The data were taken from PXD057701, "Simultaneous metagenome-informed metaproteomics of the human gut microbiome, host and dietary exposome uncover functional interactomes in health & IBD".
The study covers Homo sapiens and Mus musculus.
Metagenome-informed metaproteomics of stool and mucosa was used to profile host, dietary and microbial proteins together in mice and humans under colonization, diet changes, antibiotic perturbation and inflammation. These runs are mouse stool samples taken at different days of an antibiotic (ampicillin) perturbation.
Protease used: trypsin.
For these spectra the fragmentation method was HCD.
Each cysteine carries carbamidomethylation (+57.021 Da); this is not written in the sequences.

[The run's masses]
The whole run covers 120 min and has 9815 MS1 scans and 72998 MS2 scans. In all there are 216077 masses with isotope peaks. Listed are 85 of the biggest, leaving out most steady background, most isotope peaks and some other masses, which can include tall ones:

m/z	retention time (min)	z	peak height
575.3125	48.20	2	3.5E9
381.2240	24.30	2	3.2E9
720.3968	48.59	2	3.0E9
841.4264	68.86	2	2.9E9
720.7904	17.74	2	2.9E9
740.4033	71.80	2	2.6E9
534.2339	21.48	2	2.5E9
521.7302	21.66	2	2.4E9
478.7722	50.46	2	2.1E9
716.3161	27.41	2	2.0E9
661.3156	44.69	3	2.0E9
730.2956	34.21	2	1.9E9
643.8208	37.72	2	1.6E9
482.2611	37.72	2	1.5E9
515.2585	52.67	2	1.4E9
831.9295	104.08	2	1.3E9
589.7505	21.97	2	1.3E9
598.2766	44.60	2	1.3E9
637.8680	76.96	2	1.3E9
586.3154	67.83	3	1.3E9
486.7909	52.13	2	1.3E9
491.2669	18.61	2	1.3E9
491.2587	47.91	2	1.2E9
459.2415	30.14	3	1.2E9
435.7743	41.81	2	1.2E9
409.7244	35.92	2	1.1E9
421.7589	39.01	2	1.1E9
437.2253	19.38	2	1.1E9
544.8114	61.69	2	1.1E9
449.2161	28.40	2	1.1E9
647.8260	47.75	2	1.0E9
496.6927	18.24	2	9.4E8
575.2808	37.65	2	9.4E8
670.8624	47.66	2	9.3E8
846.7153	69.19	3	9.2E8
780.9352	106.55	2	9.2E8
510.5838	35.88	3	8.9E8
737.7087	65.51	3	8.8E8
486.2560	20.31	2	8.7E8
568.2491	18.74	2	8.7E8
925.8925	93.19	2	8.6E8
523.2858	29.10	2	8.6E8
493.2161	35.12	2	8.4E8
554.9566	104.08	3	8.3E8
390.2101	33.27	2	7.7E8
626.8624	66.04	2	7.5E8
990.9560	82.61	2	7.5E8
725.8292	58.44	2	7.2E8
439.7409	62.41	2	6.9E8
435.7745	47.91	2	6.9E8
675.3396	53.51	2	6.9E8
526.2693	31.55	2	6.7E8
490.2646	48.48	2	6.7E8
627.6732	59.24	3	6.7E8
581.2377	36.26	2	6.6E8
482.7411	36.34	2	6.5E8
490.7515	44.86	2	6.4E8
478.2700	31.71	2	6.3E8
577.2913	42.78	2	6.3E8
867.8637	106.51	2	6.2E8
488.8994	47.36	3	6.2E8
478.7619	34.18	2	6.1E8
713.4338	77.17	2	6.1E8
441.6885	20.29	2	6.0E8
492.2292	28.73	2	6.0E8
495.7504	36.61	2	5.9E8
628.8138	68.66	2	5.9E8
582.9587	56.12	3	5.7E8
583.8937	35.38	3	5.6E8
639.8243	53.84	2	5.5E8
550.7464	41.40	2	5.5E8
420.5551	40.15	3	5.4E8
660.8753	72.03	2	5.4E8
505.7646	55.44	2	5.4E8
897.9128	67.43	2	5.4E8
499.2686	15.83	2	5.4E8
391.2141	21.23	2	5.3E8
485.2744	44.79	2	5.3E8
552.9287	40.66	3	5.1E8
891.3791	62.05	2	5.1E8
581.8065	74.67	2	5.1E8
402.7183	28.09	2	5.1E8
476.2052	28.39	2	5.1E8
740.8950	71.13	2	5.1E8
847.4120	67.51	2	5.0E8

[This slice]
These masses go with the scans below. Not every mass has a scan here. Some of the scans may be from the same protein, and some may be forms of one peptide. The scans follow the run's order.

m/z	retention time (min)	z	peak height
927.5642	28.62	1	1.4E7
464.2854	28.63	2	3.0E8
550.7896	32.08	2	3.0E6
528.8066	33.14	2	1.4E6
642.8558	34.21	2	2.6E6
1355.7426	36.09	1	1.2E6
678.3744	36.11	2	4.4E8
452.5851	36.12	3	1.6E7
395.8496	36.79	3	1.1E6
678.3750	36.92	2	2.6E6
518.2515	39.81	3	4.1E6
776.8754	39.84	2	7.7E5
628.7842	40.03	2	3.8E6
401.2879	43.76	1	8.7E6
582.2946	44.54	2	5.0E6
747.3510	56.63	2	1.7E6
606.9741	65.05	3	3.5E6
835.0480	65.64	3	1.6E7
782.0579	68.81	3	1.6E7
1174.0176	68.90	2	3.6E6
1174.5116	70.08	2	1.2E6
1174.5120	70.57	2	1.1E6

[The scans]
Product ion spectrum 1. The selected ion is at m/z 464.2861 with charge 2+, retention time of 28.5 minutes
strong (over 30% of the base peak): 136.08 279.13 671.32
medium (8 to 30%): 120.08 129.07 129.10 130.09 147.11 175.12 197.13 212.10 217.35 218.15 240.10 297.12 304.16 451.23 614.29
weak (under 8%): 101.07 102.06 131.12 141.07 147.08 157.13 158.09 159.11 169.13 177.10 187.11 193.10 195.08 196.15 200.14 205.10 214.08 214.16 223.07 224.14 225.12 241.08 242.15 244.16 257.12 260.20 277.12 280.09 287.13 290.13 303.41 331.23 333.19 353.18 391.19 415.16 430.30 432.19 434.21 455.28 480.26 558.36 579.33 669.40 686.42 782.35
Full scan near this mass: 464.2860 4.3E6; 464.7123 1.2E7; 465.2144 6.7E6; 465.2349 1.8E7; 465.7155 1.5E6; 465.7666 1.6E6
Interpretation: QLQQVIAK - 99%
Peak labels: 147.11 y1, 218.15 y2, 331.23 y3, 430.30 y4, 558.36 y5, 686.42 y6, 242.15 b2, 129.10 y1-H2O, 130.09 y1-NH3, 200.14 y2-H2O, 224.14 b2-H2O, 225.12 b2-NH3, 353.18 b3-NH3, 480.26 b4-H2O, 579.33 b5-H2O, 101.07 a1, 214.16 a2, 455.28 p-H2O 2+

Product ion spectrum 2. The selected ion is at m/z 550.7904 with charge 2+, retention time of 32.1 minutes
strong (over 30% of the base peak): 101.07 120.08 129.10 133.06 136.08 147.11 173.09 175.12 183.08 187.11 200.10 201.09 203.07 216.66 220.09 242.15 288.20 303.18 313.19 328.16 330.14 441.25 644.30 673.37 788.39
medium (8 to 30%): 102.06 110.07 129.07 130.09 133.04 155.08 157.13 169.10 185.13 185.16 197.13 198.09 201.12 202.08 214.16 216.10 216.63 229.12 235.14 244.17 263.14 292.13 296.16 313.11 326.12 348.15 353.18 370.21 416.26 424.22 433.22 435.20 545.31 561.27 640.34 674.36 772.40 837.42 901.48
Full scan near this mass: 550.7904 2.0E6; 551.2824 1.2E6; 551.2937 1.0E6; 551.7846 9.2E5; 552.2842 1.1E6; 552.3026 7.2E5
Interpretation: AQQIQALQSN - 99%
Peak labels: 133.06 y1, 220.09 y2, 348.15 y3, 901.48 y8, 200.10 b2, 328.16 b3, 441.25 b4, 640.34 b6, 202.08 y2-H2O, 203.07 y2-NH3, 330.14 y3-H2O, 183.08 b2-NH3, 424.22 b4-NH3, 313.19 int(IQA), 370.21 int(QQI), 101.07 Imm-Q

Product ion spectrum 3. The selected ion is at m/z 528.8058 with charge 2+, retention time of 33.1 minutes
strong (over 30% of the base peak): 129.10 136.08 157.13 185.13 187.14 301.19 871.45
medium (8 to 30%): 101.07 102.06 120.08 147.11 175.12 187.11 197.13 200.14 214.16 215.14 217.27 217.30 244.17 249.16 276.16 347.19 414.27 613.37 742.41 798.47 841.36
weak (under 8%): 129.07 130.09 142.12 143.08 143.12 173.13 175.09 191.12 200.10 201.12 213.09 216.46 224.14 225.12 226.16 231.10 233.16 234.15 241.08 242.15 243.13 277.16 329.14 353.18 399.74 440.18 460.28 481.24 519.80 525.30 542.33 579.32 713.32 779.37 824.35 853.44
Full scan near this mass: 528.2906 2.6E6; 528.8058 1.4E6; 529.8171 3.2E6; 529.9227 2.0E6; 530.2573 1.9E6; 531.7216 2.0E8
Against scan 1, this peptide measures about 129.04 Da heavier. The peaks in common include that scan's b2. Shifted by that mass: scan 1's y1 to 276.16 (y2 here), y2 to 347.19 (y3 here), y3 to 460.28 (y4 here).
Interpretation: QLQQVIAKE - 75%
Peak labels: 276.16 y2, 347.19 y3, 460.28 y4, 242.15 b2, 224.14 b2-H2O, 225.12 b2-NH3, 353.18 b3-NH3, 481.24 b4-NH3, 579.32 b5-H2O, 101.07 a1, 214.16 a2, 519.80 p-H2O 2+, 102.06 Imm-E

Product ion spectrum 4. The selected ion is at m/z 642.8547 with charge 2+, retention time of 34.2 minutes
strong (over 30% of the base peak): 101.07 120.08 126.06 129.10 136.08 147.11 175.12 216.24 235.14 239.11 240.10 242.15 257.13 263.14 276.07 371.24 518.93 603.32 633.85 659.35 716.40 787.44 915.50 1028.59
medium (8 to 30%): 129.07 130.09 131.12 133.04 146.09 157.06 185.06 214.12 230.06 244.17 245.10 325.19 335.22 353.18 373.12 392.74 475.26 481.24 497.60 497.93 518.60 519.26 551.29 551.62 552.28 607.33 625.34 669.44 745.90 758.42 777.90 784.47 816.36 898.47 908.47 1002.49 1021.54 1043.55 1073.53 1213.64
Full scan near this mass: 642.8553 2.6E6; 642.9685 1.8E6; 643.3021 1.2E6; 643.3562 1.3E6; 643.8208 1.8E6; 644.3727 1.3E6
Interpretation: QQIQALQSNVR - 99%
Peak labels: 175.12 y1, 475.26 y4, 603.32 y5, 716.40 y6, 787.44 y7, 915.50 y8, 1028.59 y9, 257.13 b2, 898.47 y8-NH3, 239.11 b2-H2O, 240.10 b2-NH3, 353.18 b3-NH3, 481.24 b4-NH3, 552.28 b5-NH3, 101.07 a1, 633.85 p-H2O 2+

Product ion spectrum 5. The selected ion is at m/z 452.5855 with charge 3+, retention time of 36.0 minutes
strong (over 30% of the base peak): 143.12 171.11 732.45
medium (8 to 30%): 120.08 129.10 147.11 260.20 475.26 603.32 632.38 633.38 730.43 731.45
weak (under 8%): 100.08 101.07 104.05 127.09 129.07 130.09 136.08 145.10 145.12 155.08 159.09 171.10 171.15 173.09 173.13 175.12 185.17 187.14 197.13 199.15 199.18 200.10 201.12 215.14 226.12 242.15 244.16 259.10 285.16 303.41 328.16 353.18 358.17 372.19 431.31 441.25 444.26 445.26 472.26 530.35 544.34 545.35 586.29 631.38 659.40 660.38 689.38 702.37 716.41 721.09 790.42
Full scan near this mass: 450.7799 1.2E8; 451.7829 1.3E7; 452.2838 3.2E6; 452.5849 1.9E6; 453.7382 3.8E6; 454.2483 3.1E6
Against scan 4, this peptide measures about 71.04 Da heavier. Recurring here: scan 4's y1, y4, y5 and y6. Moved by the same mass: that scan's b2 to 328.16 (b3 here).
Interpretation: AQQIQALQSNVR - 90%
Peak labels: 175.12 y1, 475.26 y4, 603.32 y5, 716.41 y6, 200.10 b2, 328.16 b3, 441.25 b4, 586.29 y5-NH3, 101.07 Imm-Q

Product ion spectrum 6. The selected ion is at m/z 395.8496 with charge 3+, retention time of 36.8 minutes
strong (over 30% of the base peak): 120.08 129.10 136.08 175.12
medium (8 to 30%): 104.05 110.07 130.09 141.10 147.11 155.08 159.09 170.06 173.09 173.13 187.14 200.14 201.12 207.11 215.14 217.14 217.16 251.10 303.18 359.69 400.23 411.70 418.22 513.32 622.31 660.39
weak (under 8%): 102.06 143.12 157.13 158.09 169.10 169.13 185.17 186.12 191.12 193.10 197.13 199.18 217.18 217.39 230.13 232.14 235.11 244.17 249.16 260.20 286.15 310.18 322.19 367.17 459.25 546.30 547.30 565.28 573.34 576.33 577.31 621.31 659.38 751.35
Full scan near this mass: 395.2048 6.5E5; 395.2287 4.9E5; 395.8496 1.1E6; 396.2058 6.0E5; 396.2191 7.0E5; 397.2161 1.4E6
Interpretation: EAYAEYHFR - 99%
Peak labels: 175.12 y1, 322.19 y2, 459.25 y3, 230.13 y3 2+, 622.31 y4, 751.35 y5, 411.70 y6 2+, 158.09 y1-NH3, 367.17 y5-H2O 2+, 102.06 a1, 173.09 a2, 110.07 Imm-H, 120.08 Imm-F, 136.08 Imm-Y

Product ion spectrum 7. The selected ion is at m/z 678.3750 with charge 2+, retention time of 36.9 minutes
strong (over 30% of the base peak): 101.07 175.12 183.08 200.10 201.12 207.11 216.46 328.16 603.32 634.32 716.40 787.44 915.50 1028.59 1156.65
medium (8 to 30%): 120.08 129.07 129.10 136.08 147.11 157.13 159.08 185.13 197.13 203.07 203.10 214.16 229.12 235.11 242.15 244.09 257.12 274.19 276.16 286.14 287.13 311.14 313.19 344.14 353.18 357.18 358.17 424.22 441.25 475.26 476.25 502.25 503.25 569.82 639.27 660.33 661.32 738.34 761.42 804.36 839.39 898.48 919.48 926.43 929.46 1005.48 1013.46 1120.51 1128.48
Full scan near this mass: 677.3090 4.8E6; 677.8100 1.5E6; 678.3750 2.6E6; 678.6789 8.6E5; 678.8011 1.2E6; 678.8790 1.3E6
The same neutral mass as scan 5, in a different charge state. The peaks in common include that scan's b2, b3, b4, y1, y4, y5 and y6.
Interpretation: AQQIQALQSNVR - 99%
Peak labels: 175.12 y1, 274.19 y2, 475.26 y4, 603.32 y5, 716.40 y6, 787.44 y7, 915.50 y8, 1028.59 y9, 1156.65 y10, 200.10 b2, 328.16 b3, 441.25 b4, 898.48 y8-NH3, 569.82 y10-H2O 2+, 183.08 b2-NH3, 311.14 b3-NH3, 424.22 b4-NH3, 157.13 int(AL-CO), 185.13 int(AL), 214.16 int(QI-CO), 242.15 int(QI), 257.12 int(QQ), 313.19 int(IQA), 101.07 Imm-Q

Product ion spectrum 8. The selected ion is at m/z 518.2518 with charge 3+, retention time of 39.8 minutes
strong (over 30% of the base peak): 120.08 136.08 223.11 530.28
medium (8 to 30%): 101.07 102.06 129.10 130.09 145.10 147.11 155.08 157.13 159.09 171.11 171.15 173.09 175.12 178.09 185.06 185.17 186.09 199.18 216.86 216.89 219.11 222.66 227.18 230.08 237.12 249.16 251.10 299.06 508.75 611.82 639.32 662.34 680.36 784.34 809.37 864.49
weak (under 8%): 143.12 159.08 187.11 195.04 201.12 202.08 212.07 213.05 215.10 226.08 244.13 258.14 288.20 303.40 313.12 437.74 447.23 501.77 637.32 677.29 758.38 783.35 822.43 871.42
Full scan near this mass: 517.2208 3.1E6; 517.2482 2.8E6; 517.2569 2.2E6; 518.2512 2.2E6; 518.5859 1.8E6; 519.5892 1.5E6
Interpretation: DNTYGQVSEDLRR - 99%
Peak labels: 175.12 y1, 222.66 y3 2+, 437.74 y7 2+, 501.77 y8 2+, 530.28 y9 2+, 611.82 y10 2+, 662.34 y11 2+, 230.08 b2, 758.38 y6-NH3, 212.07 b2-H2O, 213.05 b2-NH3, 313.12 b3-H2O, 202.08 a2, 101.07 Imm-Q, 102.06 Imm-E, 136.08 Imm-Y

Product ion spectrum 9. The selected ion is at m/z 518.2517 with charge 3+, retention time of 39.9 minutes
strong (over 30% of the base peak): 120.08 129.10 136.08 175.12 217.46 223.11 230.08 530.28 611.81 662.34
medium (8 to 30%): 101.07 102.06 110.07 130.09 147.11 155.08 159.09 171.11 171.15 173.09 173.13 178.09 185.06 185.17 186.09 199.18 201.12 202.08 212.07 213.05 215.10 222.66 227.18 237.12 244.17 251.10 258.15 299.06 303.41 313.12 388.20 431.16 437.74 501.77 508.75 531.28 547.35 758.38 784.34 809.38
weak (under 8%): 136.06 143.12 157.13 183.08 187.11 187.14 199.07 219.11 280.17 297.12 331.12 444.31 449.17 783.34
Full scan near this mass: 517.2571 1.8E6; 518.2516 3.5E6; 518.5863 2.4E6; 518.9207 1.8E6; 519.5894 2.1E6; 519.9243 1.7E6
Same precursor as scan 8 and at about the same time. The peaks in common include that scan's b2, y1, y3 2+, y7 2+, y8 2+, y9 2+, y10 2+ and y11 2+.
Interpretation: DNTYGQVSEDLRR - 99%
Peak labels: 175.12 y1, 444.31 y3, 222.66 y3 2+, 280.17 y4 2+, 388.20 y6 2+, 437.74 y7 2+, 501.77 y8 2+, 530.28 y9 2+, 611.81 y10 2+, 662.34 y11 2+, 230.08 b2, 758.38 y6-NH3, 212.07 b2-H2O, 213.05 b2-NH3, 313.12 b3-H2O, 202.08 a2, 101.07 Imm-Q, 102.06 Imm-E, 136.08 Imm-Y

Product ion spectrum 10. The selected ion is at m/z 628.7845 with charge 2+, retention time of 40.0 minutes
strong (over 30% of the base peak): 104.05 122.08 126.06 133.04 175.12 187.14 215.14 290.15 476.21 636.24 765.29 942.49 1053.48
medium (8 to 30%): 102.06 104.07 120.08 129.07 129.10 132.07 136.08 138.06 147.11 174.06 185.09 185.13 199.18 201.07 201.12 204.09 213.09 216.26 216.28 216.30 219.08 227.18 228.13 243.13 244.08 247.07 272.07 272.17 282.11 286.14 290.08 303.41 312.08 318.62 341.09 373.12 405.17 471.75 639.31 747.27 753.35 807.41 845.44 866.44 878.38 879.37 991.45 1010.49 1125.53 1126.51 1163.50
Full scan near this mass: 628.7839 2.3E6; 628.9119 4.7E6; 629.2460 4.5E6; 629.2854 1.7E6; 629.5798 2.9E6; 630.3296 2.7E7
Interpretation: MDGSLNFN(+203.08)R - 35%
Peak labels: 175.12 y1, 639.31 y3, 753.35 y4, 866.44 y5, 1010.49 y7, 1125.53 y8, 247.07 b2, 373.12 b4-H2O, 219.08 a2, 104.05 Imm-M, 120.08 Imm-F

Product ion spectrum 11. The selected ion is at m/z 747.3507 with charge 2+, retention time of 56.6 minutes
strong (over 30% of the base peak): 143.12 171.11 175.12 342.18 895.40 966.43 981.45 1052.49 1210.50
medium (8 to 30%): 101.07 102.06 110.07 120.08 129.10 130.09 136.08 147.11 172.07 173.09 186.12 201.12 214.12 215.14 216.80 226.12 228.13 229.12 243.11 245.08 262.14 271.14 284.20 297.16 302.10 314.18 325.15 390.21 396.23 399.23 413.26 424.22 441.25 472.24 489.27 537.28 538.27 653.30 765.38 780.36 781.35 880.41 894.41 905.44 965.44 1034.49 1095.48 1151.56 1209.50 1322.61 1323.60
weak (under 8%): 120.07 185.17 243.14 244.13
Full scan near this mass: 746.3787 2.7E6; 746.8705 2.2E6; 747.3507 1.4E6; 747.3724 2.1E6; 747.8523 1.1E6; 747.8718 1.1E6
Interpretation: GLIDEANQDFTN(+0.98)R - 60%; else GLIDEAN(+0.98)QDFTNR - 25%
Too few site-determining ions to place the modification firmly.
Peak labels, assuming the first: 175.12 y1, 538.27 y4, 653.30 y5, 781.35 y6, 895.40 y7, 966.43 y8, 1095.48 y9, 1210.50 y10, 1323.60 y11, 171.11 b2, 284.20 b3, 399.23 b4, 143.12 a2, 101.07 Imm-Q, 102.06 Imm-E, 120.08 Imm-F

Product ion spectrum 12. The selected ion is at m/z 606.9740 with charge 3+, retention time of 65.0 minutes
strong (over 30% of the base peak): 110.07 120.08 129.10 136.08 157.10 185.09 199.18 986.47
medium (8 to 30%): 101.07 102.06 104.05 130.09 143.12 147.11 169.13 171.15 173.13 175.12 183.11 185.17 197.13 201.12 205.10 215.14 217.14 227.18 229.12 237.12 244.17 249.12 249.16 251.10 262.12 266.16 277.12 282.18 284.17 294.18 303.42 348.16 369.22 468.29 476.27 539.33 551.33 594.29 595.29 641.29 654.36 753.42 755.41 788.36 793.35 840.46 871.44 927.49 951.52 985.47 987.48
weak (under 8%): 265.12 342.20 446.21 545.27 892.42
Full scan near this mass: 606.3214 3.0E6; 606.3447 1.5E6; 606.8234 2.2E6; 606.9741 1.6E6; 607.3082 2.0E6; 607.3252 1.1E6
Interpretation: SPYPSFNVSSDVAALHK - 99%
Peak labels: 147.11 y1, 284.17 y2, 468.29 y4, 539.33 y5, 753.42 y7, 840.46 y8, 927.49 y9, 185.09 b2, 348.16 b3, 793.35 b7, 892.42 b8, 129.10 y1-H2O, 130.09 y1-NH3, 266.16 y2-H2O, 157.10 a2, 262.12 int(FN), 446.21 int(PSFN), 545.27 int(PSFNV), 110.07 Imm-H, 120.08 Imm-F, 136.08 Imm-Y

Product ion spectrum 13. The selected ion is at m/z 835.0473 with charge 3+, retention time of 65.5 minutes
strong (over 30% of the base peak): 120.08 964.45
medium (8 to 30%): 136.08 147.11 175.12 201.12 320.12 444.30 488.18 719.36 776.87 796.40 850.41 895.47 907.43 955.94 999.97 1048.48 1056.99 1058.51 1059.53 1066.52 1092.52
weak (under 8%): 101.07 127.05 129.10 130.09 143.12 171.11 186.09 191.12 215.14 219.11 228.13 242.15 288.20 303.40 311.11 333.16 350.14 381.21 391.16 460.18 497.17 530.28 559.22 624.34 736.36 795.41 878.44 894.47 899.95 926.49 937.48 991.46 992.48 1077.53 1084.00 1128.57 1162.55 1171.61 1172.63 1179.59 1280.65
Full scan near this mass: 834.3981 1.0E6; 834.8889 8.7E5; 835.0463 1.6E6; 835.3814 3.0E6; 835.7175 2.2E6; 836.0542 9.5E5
Compared with scan 9, this peptide measures about 950.39 Da heavier. The peaks in common include scan 9's y1, y3 and y9 2+.
Interpretation: GDFANANNFDNTYGQVSEDLRR - 99%
Peak labels: 175.12 y1, 444.30 y3, 530.28 y9 2+, 719.36 y12 2+, 776.87 y13 2+, 850.41 y14 2+, 907.43 y15 2+, 964.45 y16 2+, 999.97 y17 2+, 1056.99 y18 2+, 1092.52 y19 2+, 320.12 b3, 391.16 b4, 955.94 y16-NH3 2+, 991.46 y17-NH3 2+, 1048.48 y18-NH3 2+, 1084.00 y19-NH3 2+, 488.18 b5-NH3, 559.22 b6-NH3, 186.09 int(AN), 191.12 int(FA-CO), 219.11 int(FA), 228.13 int(QV), 333.16 int(FAN), 101.07 Imm-Q, 120.08 Imm-F, 136.08 Imm-Y
Probable co-eluting peptide: GEYM(+15.99)LYVGNSGVSFK [z=2] - 147.11 y1, 350.14 b3, 381.21 y3, 497.17 b4, 624.34 y6, 795.41 y8, 894.47 y9

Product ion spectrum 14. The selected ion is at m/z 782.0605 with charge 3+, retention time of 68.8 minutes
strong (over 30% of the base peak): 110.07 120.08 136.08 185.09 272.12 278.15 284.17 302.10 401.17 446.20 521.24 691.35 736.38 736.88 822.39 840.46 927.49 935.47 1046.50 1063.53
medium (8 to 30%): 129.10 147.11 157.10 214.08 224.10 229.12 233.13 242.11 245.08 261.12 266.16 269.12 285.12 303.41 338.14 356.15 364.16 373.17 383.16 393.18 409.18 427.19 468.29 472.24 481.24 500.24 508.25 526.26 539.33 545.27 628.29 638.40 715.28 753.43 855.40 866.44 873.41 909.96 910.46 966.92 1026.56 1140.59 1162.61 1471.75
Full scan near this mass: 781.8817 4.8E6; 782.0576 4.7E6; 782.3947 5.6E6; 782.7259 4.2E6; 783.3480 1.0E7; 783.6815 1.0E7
Relative to scan 12, the neutral mass is about 525.26 Da heavier. Shared peaks include that scan's y1, y2, y4, y5, y7, y8 and y9. Moved by the same mass: scan 12's b3 to 873.41 (b10 here).
Interpretation: GGPGSAVSPYPSFNVSSDVAALHK - 99%
Peak labels: 147.11 y1, 284.17 y2, 468.29 y4, 539.33 y5, 638.40 y6, 753.43 y7, 840.46 y8, 927.49 y9, 1026.56 y10, 1140.59 y11, 1471.75 y14, 736.38 y14 2+, 866.44 y16 2+, 909.96 y17 2+, 269.12 b4, 356.15 b5, 427.19 b6, 526.26 b7, 873.41 b10, 129.10 y1-H2O, 266.16 y2-H2O, 910.46 y9-NH3, 338.14 b5-H2O, 409.18 b6-H2O, 508.25 b7-H2O, 855.40 b10-H2O, 157.10 int(SP-CO), 185.09 int(SP), 224.10 int(PGS-H2O), 233.13 int(PY-CO), 242.11 int(PGS), 261.12 int(PY), 373.17 int(SDVA), 446.20 int(PSFN), 545.27 int(PSFNV), 110.07 Imm-H, 120.08 Imm-F, 136.08 Imm-Y, 736.88 y14 2+ isotope

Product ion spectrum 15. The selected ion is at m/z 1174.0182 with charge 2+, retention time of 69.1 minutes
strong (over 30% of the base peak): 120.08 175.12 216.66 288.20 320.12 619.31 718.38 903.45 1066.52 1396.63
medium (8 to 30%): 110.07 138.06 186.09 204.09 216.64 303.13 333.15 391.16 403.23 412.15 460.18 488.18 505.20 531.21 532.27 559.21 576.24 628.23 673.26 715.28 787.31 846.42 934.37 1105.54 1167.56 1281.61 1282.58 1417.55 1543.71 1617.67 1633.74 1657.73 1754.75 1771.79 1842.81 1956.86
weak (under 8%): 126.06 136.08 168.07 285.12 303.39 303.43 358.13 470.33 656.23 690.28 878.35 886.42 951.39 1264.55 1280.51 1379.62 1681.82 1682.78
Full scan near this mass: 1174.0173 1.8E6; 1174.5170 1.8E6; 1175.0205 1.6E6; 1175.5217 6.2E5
Against scan 13, the neutral mass is about 156.10 Da lighter. Recurring here: scan 13's b3, b4 and y1. Moved by the same mass: that scan's y3 to 288.20 (y2 here).
Interpretation: GDFANANNFDNTYGQVSEDLR - 99%
Peak labels: 175.12 y1, 288.20 y2, 403.23 y3, 532.27 y4, 619.31 y5, 718.38 y6, 846.42 y7, 903.45 y8, 1066.52 y9, 1167.56 y10, 1281.61 y11, 1396.63 y12, 1543.71 y13, 1657.73 y14, 1771.79 y15, 1842.81 y16, 1956.86 y17, 320.12 b3, 391.16 b4, 505.20 b5, 576.24 b6, 690.28 b7, 951.39 b9, 886.42 y8-NH3, 1379.62 y12-NH3, 1754.75 y15-NH3, 488.18 b5-NH3, 559.21 b6-NH3, 673.26 b7-NH3, 787.31 b8-NH3, 934.37 b9-NH3, 186.09 int(AN), 333.15 int(FAN), 120.08 Imm-F, 136.08 Imm-Y

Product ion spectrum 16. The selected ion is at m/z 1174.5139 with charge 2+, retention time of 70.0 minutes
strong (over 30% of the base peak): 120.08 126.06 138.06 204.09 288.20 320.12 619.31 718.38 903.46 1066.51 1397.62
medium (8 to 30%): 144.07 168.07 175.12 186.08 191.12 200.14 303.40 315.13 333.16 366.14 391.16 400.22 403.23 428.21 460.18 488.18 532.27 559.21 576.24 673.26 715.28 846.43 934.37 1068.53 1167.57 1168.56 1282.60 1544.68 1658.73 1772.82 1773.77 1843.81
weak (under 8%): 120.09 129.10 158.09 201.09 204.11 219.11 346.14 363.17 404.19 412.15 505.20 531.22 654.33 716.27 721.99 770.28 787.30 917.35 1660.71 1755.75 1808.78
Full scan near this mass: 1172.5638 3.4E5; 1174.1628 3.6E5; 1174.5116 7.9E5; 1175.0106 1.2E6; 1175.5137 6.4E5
Compared with scan 15, this peptide measures about 0.99 Da heavier. Shared peaks include scan 15's y3, y4, y5, y6, y7, y8, y9 and y10. Moved by the same mass: scan 15's y11 to 1282.60, y12 to 1397.62, y13 to 1544.68, y14 to 1658.73, y16 to 1843.81.
Interpretation: GDFANANNFDN(+0.98)TYGQVSEDLR - 98%
Peak labels: 175.12 y1, 288.20 y2, 403.23 y3, 532.27 y4, 619.31 y5, 718.38 y6, 846.43 y7, 903.46 y8, 1066.51 y9, 1167.57 y10, 1282.60 y11, 1397.62 y12, 1544.68 y13, 1658.73 y14, 1843.81 y16, 320.12 b3, 391.16 b4, 505.20 b5, 576.24 b6, 158.09 y1-NH3, 1755.75 y15-NH3, 488.18 b5-NH3, 559.21 b6-NH3, 673.26 b7-NH3, 787.30 b8-NH3, 934.37 b9-NH3, 363.17 a4, 191.12 int(FA-CO), 219.11 int(FA), 333.16 int(FAN), 404.19 int(FANA), 120.08 Imm-F

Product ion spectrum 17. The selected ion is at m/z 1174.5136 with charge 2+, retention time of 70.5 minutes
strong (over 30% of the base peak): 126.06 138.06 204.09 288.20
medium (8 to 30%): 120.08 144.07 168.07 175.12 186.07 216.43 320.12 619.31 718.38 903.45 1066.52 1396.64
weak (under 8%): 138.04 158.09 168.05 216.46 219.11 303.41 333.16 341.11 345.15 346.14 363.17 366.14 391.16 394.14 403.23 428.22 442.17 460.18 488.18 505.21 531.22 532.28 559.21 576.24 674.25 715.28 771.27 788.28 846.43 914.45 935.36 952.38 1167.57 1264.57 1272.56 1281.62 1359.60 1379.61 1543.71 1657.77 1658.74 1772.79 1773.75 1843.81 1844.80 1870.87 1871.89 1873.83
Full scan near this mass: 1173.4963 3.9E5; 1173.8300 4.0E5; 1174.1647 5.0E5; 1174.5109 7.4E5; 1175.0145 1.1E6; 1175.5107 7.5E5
The same precursor as scan 16. A modification may sit on another residue here, which would move the fragments between the two sites. Shared peaks include scan 16's y4, y5, y6, y7, y8, y9, y10 and y16.
Interpretation: GDFANAN(+0.98)NFDNTYGQVSEDLR - 75%; else GDFANANN(+0.98)FDNTYGQVSEDLR - 25%
Too few site-determining ions to place the modification firmly.
Peak labels, assuming the first: 175.12 y1, 288.20 y2, 403.23 y3, 532.28 y4, 619.31 y5, 718.38 y6, 846.43 y7, 903.45 y8, 1066.52 y9, 1167.57 y10, 1281.62 y11, 1396.64 y12, 1543.71 y13, 1657.77 y14, 1772.79 y15, 1843.81 y16, 320.12 b3, 391.16 b4, 505.21 b5, 576.24 b6, 952.38 b9, 158.09 y1-NH3, 1264.57 y11-NH3, 1379.61 y12-NH3, 488.18 b5-NH3, 559.21 b6-NH3, 674.25 b7-NH3, 788.28 b8-NH3, 935.36 b9-NH3, 363.17 a4, 219.11 int(FA), 333.16 int(FAN), 120.08 Imm-F

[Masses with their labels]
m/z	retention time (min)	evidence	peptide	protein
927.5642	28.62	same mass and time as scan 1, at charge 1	QLQQVIAK	Fga
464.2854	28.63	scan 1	QLQQVIAK	Fga
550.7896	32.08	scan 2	AQQIQALQSN	Fga
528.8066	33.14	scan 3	QLQQVIAKE (uncertain)	Fga, if the peptide is right
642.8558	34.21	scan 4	QQIQALQSNVR	Fga
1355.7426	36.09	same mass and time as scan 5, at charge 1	AQQIQALQSNVR	Fga
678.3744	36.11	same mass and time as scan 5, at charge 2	AQQIQALQSNVR	Fga
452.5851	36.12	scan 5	AQQIQALQSNVR	Fga
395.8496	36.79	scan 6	EAYAEYHFR	Fga
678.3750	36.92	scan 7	AQQIQALQSNVR	Fga
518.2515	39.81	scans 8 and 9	DNTYGQVSEDLRR	Fga
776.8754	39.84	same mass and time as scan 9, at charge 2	DNTYGQVSEDLRR	Fga
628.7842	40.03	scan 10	MDGSLNFN(+203.08)R (only a guess)	Fga, if the peptide is right
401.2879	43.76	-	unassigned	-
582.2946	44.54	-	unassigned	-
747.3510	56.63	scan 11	GLIDEANQDFTN(+0.98)R (site uncertain)	Fga
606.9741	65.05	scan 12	SPYPSFNVSSDVAALHK	Anxa1
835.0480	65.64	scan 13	GDFANANNFDNTYGQVSEDLRR	Fga
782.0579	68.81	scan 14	GGPGSAVSPYPSFNVSSDVAALHK	Anxa1
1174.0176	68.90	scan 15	GDFANANNFDNTYGQVSEDLR	Fga
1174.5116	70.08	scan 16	GDFANANNFDN(+0.98)TYGQVSEDLR	Fga
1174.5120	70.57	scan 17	GDFANAN(+0.98)NFDNTYGQVSEDLR (site uncertain)	Fga

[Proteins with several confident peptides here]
- Scans 1, 2, 4, 5, 6, 7, 8, 9, 11, 13, 15, 16 and 17: 9 peptides of Fibrinogen alpha chain (Fga, E9PV24, Mus musculus). These scans cover residues 73-85, 116-137, 150-161, 204-211 and 658-666 of its 789 residues. Scans 3 and 10 may belong here too.
- Scans 12 and 14: 2 peptides of Annexin A1 (Anxa1, P10107, Mus musculus). These scans cover residues 30-53 of its 346 residues.